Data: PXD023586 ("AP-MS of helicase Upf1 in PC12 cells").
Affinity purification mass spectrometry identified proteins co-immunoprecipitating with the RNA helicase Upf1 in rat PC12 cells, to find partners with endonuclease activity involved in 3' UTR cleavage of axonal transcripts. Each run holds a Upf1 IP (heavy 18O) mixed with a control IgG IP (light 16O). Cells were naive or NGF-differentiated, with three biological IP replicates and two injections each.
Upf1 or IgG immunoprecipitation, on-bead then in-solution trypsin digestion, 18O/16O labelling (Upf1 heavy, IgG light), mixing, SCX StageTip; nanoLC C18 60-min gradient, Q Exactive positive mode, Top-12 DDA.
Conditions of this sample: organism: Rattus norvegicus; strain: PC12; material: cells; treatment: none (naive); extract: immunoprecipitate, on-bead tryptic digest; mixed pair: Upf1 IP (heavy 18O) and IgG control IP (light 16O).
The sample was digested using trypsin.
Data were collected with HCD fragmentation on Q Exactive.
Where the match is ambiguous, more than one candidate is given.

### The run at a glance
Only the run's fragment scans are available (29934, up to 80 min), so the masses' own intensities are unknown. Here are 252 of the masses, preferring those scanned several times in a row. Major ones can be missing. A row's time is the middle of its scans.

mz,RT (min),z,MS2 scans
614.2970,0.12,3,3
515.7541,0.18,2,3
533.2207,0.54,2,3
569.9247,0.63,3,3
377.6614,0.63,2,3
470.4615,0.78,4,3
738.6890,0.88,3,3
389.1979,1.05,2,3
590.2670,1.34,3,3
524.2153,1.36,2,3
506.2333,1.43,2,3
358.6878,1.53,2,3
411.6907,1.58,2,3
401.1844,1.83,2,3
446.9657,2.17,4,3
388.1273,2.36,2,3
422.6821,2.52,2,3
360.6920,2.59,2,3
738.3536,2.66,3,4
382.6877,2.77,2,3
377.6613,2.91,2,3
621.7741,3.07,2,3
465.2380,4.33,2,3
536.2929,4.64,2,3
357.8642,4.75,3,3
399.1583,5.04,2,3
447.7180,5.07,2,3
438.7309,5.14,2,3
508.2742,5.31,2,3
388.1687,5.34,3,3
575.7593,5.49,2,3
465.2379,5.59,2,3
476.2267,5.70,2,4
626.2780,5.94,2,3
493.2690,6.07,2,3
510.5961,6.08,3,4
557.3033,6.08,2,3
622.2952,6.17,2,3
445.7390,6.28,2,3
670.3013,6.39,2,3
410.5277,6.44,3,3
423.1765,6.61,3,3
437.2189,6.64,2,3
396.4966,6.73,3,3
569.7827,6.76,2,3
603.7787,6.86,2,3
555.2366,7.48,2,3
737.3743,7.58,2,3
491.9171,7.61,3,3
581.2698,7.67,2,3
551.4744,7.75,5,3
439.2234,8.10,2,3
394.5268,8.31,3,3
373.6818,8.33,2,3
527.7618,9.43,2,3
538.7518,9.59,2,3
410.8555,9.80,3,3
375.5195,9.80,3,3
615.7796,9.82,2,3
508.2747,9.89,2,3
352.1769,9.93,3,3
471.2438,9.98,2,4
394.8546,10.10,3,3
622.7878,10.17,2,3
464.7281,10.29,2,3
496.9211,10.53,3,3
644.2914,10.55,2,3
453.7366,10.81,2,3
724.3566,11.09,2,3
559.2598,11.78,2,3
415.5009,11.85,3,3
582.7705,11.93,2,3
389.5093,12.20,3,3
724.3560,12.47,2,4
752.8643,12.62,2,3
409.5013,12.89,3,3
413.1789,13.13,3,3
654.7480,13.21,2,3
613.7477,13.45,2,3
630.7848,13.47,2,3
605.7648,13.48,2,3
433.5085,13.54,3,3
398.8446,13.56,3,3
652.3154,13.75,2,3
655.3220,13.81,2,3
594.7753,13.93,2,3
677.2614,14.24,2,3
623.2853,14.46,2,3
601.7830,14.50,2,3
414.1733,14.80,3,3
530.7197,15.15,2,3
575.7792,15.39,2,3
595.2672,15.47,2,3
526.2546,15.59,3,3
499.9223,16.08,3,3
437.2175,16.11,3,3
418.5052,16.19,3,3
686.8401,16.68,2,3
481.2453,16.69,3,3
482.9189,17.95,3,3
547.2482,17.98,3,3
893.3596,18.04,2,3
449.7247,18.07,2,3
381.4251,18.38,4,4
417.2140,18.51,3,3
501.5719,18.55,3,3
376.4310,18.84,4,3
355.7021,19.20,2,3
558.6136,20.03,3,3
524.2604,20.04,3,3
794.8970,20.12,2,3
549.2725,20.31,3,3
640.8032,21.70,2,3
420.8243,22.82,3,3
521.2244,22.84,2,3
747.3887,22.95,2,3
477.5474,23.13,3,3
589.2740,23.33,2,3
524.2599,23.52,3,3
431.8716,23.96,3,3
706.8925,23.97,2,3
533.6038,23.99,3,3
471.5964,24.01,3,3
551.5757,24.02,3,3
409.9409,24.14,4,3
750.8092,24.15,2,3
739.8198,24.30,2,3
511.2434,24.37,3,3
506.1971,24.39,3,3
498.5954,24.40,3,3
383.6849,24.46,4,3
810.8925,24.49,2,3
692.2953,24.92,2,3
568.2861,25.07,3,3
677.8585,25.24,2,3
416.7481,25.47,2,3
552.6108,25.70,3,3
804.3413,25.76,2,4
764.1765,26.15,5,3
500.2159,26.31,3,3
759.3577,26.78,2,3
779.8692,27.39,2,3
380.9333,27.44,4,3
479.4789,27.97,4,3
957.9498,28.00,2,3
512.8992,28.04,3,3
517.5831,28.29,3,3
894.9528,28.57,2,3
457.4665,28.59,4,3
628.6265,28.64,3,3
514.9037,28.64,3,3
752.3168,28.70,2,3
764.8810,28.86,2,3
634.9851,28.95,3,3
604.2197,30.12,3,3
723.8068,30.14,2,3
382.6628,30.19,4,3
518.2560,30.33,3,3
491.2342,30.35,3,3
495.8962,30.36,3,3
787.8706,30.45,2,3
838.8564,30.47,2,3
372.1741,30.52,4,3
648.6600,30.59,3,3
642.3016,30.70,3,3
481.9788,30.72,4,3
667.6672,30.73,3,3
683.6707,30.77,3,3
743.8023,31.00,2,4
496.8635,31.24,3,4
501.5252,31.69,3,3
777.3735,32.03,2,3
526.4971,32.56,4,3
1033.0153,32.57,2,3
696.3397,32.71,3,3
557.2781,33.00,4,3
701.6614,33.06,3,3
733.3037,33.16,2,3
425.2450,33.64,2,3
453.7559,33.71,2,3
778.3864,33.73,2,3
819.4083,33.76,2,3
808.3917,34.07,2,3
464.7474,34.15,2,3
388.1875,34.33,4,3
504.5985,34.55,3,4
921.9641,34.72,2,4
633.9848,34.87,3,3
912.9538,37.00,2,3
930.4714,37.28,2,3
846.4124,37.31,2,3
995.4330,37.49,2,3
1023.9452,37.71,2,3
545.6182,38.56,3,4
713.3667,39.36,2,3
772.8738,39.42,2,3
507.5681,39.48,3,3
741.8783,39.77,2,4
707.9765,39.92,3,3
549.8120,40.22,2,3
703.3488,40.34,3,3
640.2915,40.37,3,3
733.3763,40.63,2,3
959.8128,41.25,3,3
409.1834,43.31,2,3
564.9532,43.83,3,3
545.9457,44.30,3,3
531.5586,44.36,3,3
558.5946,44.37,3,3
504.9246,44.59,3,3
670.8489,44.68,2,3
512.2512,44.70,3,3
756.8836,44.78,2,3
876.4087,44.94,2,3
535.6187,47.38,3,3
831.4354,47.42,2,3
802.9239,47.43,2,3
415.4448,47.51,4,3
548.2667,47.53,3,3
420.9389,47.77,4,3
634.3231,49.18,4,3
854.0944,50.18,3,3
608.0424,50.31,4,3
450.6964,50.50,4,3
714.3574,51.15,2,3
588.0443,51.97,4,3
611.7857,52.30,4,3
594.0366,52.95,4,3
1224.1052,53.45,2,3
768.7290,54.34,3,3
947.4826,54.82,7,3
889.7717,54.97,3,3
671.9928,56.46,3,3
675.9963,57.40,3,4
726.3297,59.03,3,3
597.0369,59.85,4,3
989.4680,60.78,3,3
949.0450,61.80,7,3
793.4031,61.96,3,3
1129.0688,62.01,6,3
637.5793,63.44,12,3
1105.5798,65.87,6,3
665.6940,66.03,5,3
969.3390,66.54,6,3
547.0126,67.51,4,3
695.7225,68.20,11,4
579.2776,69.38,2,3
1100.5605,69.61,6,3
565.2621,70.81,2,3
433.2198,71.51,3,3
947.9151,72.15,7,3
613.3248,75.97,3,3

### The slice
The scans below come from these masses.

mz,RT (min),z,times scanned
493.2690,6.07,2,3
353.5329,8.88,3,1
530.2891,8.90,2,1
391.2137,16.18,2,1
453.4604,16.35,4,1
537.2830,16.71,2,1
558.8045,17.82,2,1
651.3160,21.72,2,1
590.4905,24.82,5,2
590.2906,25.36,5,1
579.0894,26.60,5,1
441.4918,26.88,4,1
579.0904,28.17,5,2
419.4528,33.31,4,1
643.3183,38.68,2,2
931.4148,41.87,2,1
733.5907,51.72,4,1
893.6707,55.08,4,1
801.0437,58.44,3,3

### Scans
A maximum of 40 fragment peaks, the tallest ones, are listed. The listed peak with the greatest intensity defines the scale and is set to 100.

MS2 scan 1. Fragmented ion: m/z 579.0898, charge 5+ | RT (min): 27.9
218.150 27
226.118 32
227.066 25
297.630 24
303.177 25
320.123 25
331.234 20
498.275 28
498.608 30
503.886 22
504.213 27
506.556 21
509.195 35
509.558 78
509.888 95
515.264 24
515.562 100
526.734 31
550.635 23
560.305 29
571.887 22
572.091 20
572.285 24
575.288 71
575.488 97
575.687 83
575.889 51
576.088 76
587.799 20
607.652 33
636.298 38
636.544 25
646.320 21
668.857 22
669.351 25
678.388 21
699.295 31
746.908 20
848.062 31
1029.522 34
Annotated peaks:
- 218.150: y(2) +AK
- 331.234: y(3) +I
- 560.305: y(5) +ND
- 1029.522: y(10)
- 515.264: y(10)++
- 746.908: y(14)++
- 498.275: y(14)+++
- 607.652: y(18)+++
- 227.066: b(2)-H2O
- 526.734: b(10)-H2O++
- 575.288: precursor-H2O^5
- 575.488: precursor-NH3^5
- 498.608: y(14)+++ isotope
- 575.687: precursor-NH3^5 isotope
- 575.889: precursor-NH3^5 2nd isotope
- 576.088: precursor-NH3^5 3rd isotope
Leading candidate: EDGNKPGKEDGN(deam)GVHVVKPGDTVNDIAK as its M+1 isotope
Reliability: tentative
Alternatives: EDGN(deam)KPGKEDGNGVHVVKPGDTVNDIAK as its M+1 isotope (doubtful)

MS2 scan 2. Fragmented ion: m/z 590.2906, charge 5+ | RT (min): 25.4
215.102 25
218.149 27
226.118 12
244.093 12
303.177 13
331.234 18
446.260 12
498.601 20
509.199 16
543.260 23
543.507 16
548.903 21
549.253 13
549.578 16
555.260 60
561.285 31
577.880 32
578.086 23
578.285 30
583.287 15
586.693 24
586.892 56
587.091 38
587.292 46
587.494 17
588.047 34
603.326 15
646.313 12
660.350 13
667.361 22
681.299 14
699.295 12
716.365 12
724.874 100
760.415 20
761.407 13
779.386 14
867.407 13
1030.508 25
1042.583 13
Annotated peaks:
- 218.149: y(2) +AK
- 331.234: y(3) +I
- 446.260: y(4) +D
- 561.285: y(5) +N(deam)
- 660.350: y(6) +V
- 761.407: y(7) +T
- 1030.508: y(10) +PGD
- 498.601: y(14)+++
- 586.693: precursor-H2O^5
- 586.892: precursor-NH3^5
- 587.091: precursor-NH3^5 isotope
- 587.292: precursor-NH3^5 2nd isotope
- 587.494: precursor-NH3^5 3rd isotope
Leading candidate: EDNNKPGKEDGNGVHVVKPGDTVN(deam)DIAK
Reliability: fairly confident

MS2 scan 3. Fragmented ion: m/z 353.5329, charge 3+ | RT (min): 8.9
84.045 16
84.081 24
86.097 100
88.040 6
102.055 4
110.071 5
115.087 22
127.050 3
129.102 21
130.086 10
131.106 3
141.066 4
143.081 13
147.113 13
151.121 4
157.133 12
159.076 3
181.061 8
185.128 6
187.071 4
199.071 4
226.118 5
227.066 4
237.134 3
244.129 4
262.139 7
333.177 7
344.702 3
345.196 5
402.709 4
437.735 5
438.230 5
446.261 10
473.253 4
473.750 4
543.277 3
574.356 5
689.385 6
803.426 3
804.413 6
Annotated peaks:
- 147.113: y(1) +K
- 262.139: y(2) +D
- 333.177: y(3) +A
- 446.261: y(4) +L
- 574.356: y(5) +K
- 344.702: y(6)++ +N
- 803.426: y(7) +D
- 437.735: y(8)++ +A
- 473.253: y(9)++ +A
- 185.128: b(2) +IA
- 129.102: y(1)-H2O
- 130.086: y(1)-NH3
- 244.129: y(2)-H2O
- 157.133: a(2)
- 115.087: internal AA-CO
- 143.081: internal AA
- 159.076: internal AD-CO
- 187.071: internal AD
- 84.081: K-NH3 immonium
- 86.097: L/I immonium
- 88.040: D immonium
- 473.750: y(9)++ isotope
Leading candidate: IAADNKLADK
Reliability: confident

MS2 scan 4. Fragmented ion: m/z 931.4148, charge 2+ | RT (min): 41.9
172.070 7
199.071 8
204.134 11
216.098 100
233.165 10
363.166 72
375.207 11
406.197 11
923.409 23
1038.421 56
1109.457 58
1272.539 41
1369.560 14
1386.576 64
Annotated peaks:
- 204.134: y(2) +GK
- 406.197: y(4) +SD
- 923.409: y(9)
- 1038.421: y(10) +D
- 1109.457: y(11) +A
- 1272.539: y(12) +Y
- 1386.576: y(13) +N
- 216.098: b(2) +TN
- 363.166: b(3) +F
- 1369.560: y(13)-NH3
- 199.071: b(2)-NH3
Leading candidate: TNFLNYADNSTNTSDGK
Reliability: confident

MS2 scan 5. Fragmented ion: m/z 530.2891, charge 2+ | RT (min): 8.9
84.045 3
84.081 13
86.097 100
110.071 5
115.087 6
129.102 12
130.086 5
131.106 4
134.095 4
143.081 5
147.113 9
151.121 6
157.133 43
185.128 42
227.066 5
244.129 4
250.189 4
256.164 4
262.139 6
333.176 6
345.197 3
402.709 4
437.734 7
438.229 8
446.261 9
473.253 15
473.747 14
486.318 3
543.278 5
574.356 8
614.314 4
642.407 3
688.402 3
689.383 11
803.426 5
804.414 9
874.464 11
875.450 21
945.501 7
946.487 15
Compared with scan 3, the neutral mass is about 0.99 Da heavier. Recurring here: scan 3's b(2), y(1), y(2), y(3), y(4) and y(5). Shifted by that mass, divided by the ion's charge: scan 3's y(6)++ to 345.197, y(7) to 804.414, y(8)++ to 438.229, y(9)++ to 473.747.
Annotated peaks:
- 147.113: y(1) +K
- 262.139: y(2) +D
- 333.176: y(3) +A
- 446.261: y(4) +L
- 574.356: y(5) +K
- 689.383: y(6) +N(deam)
- 345.197: y(6)++
- 804.414: y(7) +D
- 402.709: y(7)++
- 875.450: y(8) +A
- 438.229: y(8)++
- 946.487: y(9) +A
- 473.747: y(9)++
- 185.128: b(2) +IA
- 256.164: b(3) +A
- 614.314: b(6) +DN(deam)K
- 129.102: y(1)-H2O
- 130.086: y(1)-NH3
- 244.129: y(2)-H2O
- 157.133: a(2)
- 115.087: internal AA-CO
- 143.081: internal AA
- 84.081: K-NH3 immonium
- 86.097: L/I immonium
Leading candidate: IAADN(deam)KLADK
Reliability: confident

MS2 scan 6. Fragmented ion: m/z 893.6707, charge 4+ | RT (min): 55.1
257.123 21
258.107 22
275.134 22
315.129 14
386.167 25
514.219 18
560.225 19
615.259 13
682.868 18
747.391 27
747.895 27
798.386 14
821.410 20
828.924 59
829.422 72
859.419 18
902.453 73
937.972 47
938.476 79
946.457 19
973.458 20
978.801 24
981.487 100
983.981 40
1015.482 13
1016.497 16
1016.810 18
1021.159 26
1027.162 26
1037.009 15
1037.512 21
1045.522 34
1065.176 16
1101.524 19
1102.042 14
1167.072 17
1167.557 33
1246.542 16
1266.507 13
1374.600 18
Annotated peaks: none made
Leading candidate: unidentified

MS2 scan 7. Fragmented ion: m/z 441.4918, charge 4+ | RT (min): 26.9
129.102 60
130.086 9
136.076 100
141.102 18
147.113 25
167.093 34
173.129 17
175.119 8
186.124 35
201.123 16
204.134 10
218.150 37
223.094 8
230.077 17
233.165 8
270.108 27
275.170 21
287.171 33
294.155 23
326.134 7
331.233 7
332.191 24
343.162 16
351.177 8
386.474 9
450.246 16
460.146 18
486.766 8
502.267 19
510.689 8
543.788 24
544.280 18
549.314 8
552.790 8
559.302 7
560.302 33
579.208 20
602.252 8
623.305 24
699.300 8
Annotated peaks:
- 147.113: y(1) +K
- 218.150: y(2) +A
- 331.233: y(3) +I
- 560.302: y(5) +ND
- 502.267: b(10)++
- 552.790: b(11)++ +T
- 129.102: y(1)-H2O
- 130.086: y(1)-NH3
- 201.123: y(2)-NH3
- 543.788: b(11)-H2O++
- 544.280: b(11)-NH3++
- 270.108: internal PGD
- 294.155: internal GVH
- 343.162: internal NDI
Leading candidate: NGVHVVKPGDTVNDIAK
Reliability: fairly confident

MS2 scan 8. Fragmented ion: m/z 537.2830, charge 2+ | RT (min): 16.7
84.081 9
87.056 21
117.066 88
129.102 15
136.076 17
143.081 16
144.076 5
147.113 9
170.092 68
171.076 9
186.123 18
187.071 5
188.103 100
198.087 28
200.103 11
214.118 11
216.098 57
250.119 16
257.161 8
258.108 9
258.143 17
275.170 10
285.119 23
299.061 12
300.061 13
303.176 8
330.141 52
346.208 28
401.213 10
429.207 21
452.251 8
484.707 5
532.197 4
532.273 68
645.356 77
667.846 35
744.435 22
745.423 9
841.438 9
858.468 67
Annotated peaks:
- 147.113: y(1) +K
- 275.170: y(2) +Q
- 346.208: y(3) +A
- 532.273: y(5) +GE
- 645.356: y(6) +L
- 429.207: b(4)
- 129.102: y(1)-H2O
- 257.161: y(2)-H2O
- 258.143: y(2)-NH3
- 401.213: a(4)
- 258.108: internal GEA
- 84.081: K-NH3 immonium
- 87.056: N immonium
Leading candidate: SNNLLGEAQK
Reliability: confident

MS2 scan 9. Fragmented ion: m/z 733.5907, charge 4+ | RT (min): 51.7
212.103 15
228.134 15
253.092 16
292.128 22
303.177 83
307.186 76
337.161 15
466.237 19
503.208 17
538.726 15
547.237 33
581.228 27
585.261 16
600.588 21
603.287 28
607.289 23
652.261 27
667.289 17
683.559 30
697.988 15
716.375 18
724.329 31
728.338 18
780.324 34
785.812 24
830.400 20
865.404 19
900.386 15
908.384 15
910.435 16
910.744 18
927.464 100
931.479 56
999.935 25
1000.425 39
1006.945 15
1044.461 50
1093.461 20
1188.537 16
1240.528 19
Annotated peaks:
- 303.177: y(2) +QR
- 603.287: y(5) +NAD
- 716.375: y(6) +L
- 830.400: y(7) +N
- 927.464: y(8) +P
- 1188.537: y(10) +NM(ox)
- 337.161: b(3) +AQH
- 581.228: b(5) +DE
- 652.261: b(6) +A
- 780.324: b(7) +Q
- 908.384: b(8) +Q
- 1093.461: b(10) +NA
- 547.237: b(10)++
- 1240.528: b(11) +F
- 910.435: y(8)-NH3
- 503.208: b(9)-NH3++
- 538.726: b(10)-NH3++
- 212.103: internal PN
- 228.134: internal QV
- 253.092: internal HD
- 292.128: internal YQ
Leading candidate: AQHDEAQQNAFYQVLNM(ox)PNLNADQR
Reliability: confident

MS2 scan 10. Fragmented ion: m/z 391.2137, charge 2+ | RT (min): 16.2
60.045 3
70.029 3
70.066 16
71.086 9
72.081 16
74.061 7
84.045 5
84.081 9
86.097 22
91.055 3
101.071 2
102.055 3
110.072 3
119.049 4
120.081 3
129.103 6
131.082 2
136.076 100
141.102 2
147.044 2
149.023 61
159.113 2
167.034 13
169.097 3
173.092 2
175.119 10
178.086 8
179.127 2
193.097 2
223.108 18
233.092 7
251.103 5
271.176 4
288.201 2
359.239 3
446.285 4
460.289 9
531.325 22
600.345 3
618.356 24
Annotated peaks:
- 175.119: y(1) +R
- 288.201: y(2) +L
- 359.239: y(3) +A
- 460.289: y(4) +T
- 531.325: y(5) +A
- 618.356: y(6) +S
- 251.103: b(2) +YS
- 271.176: y(2)-NH3
- 600.345: y(6)-H2O
- 233.092: b(2)-H2O
- 223.108: a(2)
- 173.092: internal AT
- 60.045: S immonium
- 74.061: T immonium
- 86.097: L/I immonium
- 136.076: Y immonium
Leading candidate: YSATALR
Reliability: confident

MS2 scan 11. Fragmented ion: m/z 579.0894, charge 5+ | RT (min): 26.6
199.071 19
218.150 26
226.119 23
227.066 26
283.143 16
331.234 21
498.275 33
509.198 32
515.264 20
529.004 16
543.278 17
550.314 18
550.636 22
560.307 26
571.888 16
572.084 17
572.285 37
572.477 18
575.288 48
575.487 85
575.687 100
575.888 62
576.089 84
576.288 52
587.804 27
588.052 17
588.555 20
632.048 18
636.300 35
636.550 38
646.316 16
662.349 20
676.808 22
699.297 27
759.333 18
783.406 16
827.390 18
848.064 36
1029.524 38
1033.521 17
Annotated peaks:
- 218.150: y(2) +AK
- 331.234: y(3) +I
- 560.307: y(5) +ND
- 1029.524: y(10)
- 515.264: y(10)++
- 498.275: y(14)+++
- 699.297: b(7)
- 827.390: b(8) +K
- 543.278: y(5)-NH3
- 227.066: b(2)-H2O
- 759.333: b(15)-H2O++
- 575.288: precursor-H2O^5
- 575.487: precursor-NH3^5
- 575.687: precursor-NH3^5 isotope
- 575.888: precursor-NH3^5 2nd isotope
- 576.089: precursor-NH3^5 3rd isotope
Leading candidate: EDGN(deam)KPGKEDGNGVHVVKPGDTVNDIAK as its M+1 isotope
Reliability: tentative
Alternatives: EDGNKPGKEDGN(deam)GVHVVKPGDTVNDIAK as its M+1 isotope (doubtful); EDGN(deam)KPGKEDGN(deam)GVHVVKPGDTVNDIAK (doubtful)

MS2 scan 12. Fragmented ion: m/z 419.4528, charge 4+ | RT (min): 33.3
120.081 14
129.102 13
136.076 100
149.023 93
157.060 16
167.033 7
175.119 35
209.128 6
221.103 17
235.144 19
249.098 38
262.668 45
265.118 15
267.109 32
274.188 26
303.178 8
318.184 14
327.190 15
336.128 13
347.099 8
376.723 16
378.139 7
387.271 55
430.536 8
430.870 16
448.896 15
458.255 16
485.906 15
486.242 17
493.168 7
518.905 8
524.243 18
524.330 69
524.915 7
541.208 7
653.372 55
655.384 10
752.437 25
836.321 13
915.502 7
Annotated peaks:
- 175.119: y(1) +R
- 274.188: y(2) +V
- 387.271: y(3) +L
- 524.330: y(4) +H
- 262.668: y(4)++
- 653.372: y(5) +E
- 327.190: y(5)++
- 752.437: y(6) +V
- 376.723: y(6)++
- 915.502: y(7) +Y
- 458.255: y(7)++
- 448.896: y(10)+++ +HEY
- 318.184: y(5)-H2O++
- 249.098: internal EH-H2O
- 267.109: internal EH
- 136.076: Y immonium
Leading candidate: SNEHEYYVEHLVR
Reliability: confident

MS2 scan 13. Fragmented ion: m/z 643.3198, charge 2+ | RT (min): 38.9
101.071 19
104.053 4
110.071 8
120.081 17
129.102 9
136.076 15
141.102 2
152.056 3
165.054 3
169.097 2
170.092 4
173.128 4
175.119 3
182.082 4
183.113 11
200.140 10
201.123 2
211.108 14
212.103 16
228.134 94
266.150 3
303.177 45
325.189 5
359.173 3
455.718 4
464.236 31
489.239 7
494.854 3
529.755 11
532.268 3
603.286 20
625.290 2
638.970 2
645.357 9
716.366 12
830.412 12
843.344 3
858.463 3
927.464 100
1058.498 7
Against scan 9, this peptide measures about 1645.71 Da lighter. The peaks in common include that scan's y(2), y(5), y(6), y(7) and y(8).
Annotated peaks:
- 175.119: y(1) +R
- 303.177: y(2) +Q
- 489.239: y(4) +AD
- 603.286: y(5) +N
- 716.366: y(6) +L
- 830.412: y(7) +N
- 927.464: y(8) +P
- 464.236: y(8)++
- 1058.498: y(9) +M
- 529.755: y(9)++
- 228.134: b(2) +LN
- 359.173: b(3) +M
- 455.718: y(8)-NH3++
- 211.108: b(2)-NH3
- 200.140: a(2)
- 212.103: internal PN
- 325.189: internal PNL
- 625.290: internal PNLNAD
- 101.071: Q immonium
- 104.053: M immonium
Leading candidate: LNMPNLNADQR
Reliability: confident

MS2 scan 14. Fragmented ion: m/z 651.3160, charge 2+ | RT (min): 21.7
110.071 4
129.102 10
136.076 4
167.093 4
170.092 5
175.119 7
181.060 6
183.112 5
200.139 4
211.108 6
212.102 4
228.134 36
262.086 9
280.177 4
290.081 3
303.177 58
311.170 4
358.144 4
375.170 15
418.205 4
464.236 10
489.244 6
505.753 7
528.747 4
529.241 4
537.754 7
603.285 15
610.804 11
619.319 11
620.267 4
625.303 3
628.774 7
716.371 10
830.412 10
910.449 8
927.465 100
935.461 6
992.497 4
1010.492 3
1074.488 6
Against scan 13, the neutral mass is about 15.99 Da heavier. Shared peaks include that scan's y(1), y(2), y(4), y(5), y(6), y(7), y(8) and y(8)++. Shifted by that mass, divided by the ion's charge: that scan's b(3) to 375.170, y(9)++ to 537.754.
Annotated peaks:
- 175.119: y(1) +R
- 303.177: y(2) +Q
- 418.205: y(3) +D
- 489.244: y(4) +A
- 603.285: y(5) +N
- 716.371: y(6) +L
- 830.412: y(7) +N
- 927.465: y(8) +P
- 464.236: y(8)++
- 537.754: y(9)++ +M(ox)
- 228.134: b(2) +LN
- 375.170: b(3) +M(ox)
- 505.753: y(9)-CH4SO++
- 528.747: y(9)-H2O++
- 529.241: y(9)-NH3++
- 211.108: b(2)-NH3
- 311.170: b(3)-CH4SO
- 358.144: b(3)-NH3
- 935.461: b(9)-CH4SO
- 200.139: a(2)
- 619.319: precursor-CH4SO++
- 212.102: internal PN
- 262.086: internal NM(ox)
Leading candidate: LNM(ox)PNLNADQR
Reliability: confident

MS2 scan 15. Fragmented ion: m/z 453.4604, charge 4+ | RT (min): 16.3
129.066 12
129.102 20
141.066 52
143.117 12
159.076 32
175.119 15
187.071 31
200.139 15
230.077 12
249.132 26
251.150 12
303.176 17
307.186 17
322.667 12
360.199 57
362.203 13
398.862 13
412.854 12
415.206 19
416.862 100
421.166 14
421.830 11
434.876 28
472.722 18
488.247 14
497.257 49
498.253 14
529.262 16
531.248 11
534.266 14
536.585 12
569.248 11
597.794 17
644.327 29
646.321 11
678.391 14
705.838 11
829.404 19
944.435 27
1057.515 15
Annotated peaks:
- 175.119: y(1) +R
- 303.176: y(2) +Q
- 360.199: y(3) +G
- 497.257: y(4) +H
- 249.132: y(4)++
- 644.327: y(5) +F
- 322.667: y(5)++
- 829.404: y(7) +GQ
- 415.206: y(7)++
- 944.435: y(8) +D
- 472.722: y(8)++
- 1057.515: y(9) +L
- 529.262: y(9)++
- 597.794: y(10)++ +H
- 398.862: y(10)+++
- 187.071: b(2) +AD
- 159.076: a(2)
- 230.077: internal DN
- 251.150: internal HL
Leading candidate: ADNTTNHLDGQFHGQR
Reliability: confident

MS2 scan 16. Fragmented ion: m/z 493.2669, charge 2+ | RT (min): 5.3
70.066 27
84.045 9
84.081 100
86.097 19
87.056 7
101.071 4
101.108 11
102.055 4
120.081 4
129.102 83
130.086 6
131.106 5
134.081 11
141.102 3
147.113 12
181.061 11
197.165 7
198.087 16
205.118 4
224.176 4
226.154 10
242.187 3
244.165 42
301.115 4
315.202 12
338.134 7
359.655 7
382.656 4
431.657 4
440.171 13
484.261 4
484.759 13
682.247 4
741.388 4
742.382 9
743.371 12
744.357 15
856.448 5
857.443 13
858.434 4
Annotated peaks:
- 147.113: y(1) +K
- 244.165: y(2) +P
- 315.202: y(3) +A
- 744.357: y(7)
- 857.443: y(8) +L
- 242.187: b(2) +KL
- 742.382: b(7)
- 129.102: y(1)-H2O
- 130.086: y(1)-NH3
- 226.154: y(2)-H2O
- 224.176: b(2)-H2O
- 101.108: a(1)
- 484.261: precursor-H2O++
- 484.759: precursor-NH3++
- 301.115: internal N(deam)NA
- 70.066: P immonium
- 84.081: K-NH3 immonium
- 86.097: L/I immonium
- 87.056: N immonium
Leading candidate: KLN(deam)NAQ(deam)APK
Reliability: doubtful
Alternatives: KLN(deam)N(deam)AQAPK (doubtful); KLNN(deam)AQ(deam)APK (doubtful)

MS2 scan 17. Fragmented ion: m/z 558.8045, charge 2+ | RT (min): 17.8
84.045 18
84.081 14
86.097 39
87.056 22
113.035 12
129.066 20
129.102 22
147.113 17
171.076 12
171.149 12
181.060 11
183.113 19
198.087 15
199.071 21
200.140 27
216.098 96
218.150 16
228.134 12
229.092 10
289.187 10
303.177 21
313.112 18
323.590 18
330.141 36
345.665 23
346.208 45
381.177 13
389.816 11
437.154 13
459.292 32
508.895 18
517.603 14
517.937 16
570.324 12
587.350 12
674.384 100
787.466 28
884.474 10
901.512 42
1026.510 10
Annotated peaks:
- 147.113: y(1) +K
- 218.150: y(2) +A
- 289.187: y(3) +A
- 346.208: y(4) +G
- 459.292: y(5) +I
- 587.350: y(6) +Q
- 674.384: y(7) +S
- 787.466: y(8) +L
- 901.512: y(9) +N
- 216.098: b(2) +TN
- 330.141: b(3) +N
- 129.102: y(1)-H2O
- 200.140: y(2)-H2O
- 570.324: y(6)-NH3
- 884.474: y(9)-NH3
- 198.087: b(2)-H2O
- 199.071: b(2)-NH3
- 313.112: b(3)-NH3
- 129.066: internal GA
- 228.134: internal NL
- 229.092: internal NN
- 84.045: Q-NH3 immonium
- 84.081: K-NH3 immonium
- 86.097: L/I immonium
- 87.056: N immonium
Leading candidate: TNNLSQIGAAK
Reliability: confident

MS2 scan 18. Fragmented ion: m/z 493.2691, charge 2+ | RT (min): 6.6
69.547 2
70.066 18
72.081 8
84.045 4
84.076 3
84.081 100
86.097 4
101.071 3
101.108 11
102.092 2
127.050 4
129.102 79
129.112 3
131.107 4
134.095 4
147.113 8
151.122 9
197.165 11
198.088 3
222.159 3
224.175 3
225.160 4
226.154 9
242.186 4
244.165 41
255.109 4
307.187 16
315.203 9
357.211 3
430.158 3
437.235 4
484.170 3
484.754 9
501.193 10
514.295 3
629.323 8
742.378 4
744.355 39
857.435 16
Annotated peaks:
- 147.113: y(1) +K
- 244.165: y(2) +P
- 315.203: y(3) +A
- 514.295: y(5) +AQ
- 629.323: y(6) +N(deam)
- 744.355: y(7) +N(deam)
- 857.435: y(8) +L
- 242.186: b(2) +KL
- 357.211: b(3) +N(deam)
- 742.378: b(7)
- 129.102: y(1)-H2O
- 226.154: y(2)-H2O
- 224.175: b(2)-H2O
- 225.160: b(2)-NH3
- 101.108: a(1)
- 484.754: precursor-NH3++
- 430.158: internal N(deam)N(deam)AQ
- 70.066: P immonium
- 84.045: Q-NH3 immonium
- 84.081: K-NH3 immonium
- 86.097: L/I immonium
- 101.071: Q immonium
Leading candidate: KLN(deam)N(deam)AQAPK
Reliability: fairly confident
Alternatives: KLN(deam)NAQ(deam)APK (doubtful)

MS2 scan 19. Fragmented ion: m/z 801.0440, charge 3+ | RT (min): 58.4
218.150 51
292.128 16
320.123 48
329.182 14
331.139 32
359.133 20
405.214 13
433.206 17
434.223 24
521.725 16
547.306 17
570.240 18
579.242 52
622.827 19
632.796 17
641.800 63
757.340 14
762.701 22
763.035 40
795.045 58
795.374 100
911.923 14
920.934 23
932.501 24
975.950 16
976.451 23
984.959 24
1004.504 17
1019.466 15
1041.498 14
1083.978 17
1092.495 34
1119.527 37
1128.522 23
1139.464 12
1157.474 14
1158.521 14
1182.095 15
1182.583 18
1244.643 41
Annotated peaks: none made
Leading candidate: none found

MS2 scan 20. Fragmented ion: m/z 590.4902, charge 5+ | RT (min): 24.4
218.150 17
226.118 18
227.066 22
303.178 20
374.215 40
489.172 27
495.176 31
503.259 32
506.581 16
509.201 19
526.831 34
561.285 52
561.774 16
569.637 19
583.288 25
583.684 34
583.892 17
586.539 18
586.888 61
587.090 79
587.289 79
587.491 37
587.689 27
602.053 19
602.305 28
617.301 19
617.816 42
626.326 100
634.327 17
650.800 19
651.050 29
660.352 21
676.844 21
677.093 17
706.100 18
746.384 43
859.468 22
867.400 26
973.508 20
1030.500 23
Annotated peaks:
- 218.150: y(2) +AK
- 561.285: y(5) +N(deam)DI
- 660.352: y(6) +V
- 1030.500: y(10)
- 227.066: b(2)-H2O
- 586.888: precursor-H2O^5
- 587.090: precursor-NH3^5
- 587.289: precursor-NH3^5 isotope
- 587.491: precursor-NH3^5 2nd isotope
- 587.689: precursor-NH3^5 3rd isotope
Leading candidate: EDGNKPGKEDDNGVHVVKPGDTVN(deam)DIAK
Reliability: tentative

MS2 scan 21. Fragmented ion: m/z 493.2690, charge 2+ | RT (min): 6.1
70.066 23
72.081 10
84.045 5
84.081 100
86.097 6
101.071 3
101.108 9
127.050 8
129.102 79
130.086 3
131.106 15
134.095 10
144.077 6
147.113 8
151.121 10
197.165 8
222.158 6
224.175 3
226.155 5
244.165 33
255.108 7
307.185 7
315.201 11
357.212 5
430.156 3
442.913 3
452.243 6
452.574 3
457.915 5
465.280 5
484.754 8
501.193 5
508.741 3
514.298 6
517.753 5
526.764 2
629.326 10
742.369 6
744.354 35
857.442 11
The same precursor as scan 18. Recurring here: that scan's b(7), y(1), y(2), y(3), y(5), y(6), y(7) and y(8).
Annotated peaks:
- 147.113: y(1) +K
- 244.165: y(2) +P
- 315.201: y(3) +A
- 514.298: y(5) +AQ
- 629.326: y(6) +N(deam)
- 744.354: y(7) +N(deam)
- 857.442: y(8) +L
- 357.212: b(3) +KLN(deam)
- 742.369: b(7)
- 129.102: y(1)-H2O
- 130.086: y(1)-NH3
- 226.155: y(2)-H2O
- 224.175: b(2)-H2O
- 101.108: a(1)
- 484.754: precursor-NH3++
- 430.156: internal N(deam)N(deam)AQ
- 70.066: P immonium
- 84.045: Q-NH3 immonium
- 84.081: K-NH3 immonium
- 86.097: L/I immonium
- 101.071: Q immonium
Leading candidate: KLN(deam)N(deam)AQAPK
Reliability: fairly confident

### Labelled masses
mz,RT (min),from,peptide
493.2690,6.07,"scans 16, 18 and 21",KLN(deam)N(deam)AQAPK
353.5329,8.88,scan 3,IAADNKLADK
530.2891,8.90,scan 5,IAADN(deam)KLADK
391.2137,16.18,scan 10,YSATALR
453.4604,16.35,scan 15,ADNTTNHLDGQFHGQR
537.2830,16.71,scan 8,SNNLLGEAQK
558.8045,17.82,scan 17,TNNLSQIGAAK
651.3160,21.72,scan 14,LNM(ox)PNLNADQR
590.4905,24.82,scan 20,EDGNKPGKEDDNGVHVVKPGDTVN(deam)DIAK (uncertain)
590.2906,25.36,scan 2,EDNNKPGKEDGNGVHVVKPGDTVN(deam)DIAK
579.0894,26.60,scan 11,EDGN(deam)KPGKEDGNGVHVVKPGDTVNDIAK as its M+1 isotope (uncertain)
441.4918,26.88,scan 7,NGVHVVKPGDTVNDIAK
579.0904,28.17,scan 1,EDGNKPGKEDGN(deam)GVHVVKPGDTVNDIAK as its M+1 isotope (uncertain)
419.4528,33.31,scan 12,SNEHEYYVEHLVR
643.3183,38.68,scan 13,LNMPNLNADQR
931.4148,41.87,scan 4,TNFLNYADNSTNTSDGK
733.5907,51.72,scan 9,AQHDEAQQNAFYQVLNM(ox)PNLNADQR
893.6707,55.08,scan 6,unlabelled
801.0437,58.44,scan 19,unlabelled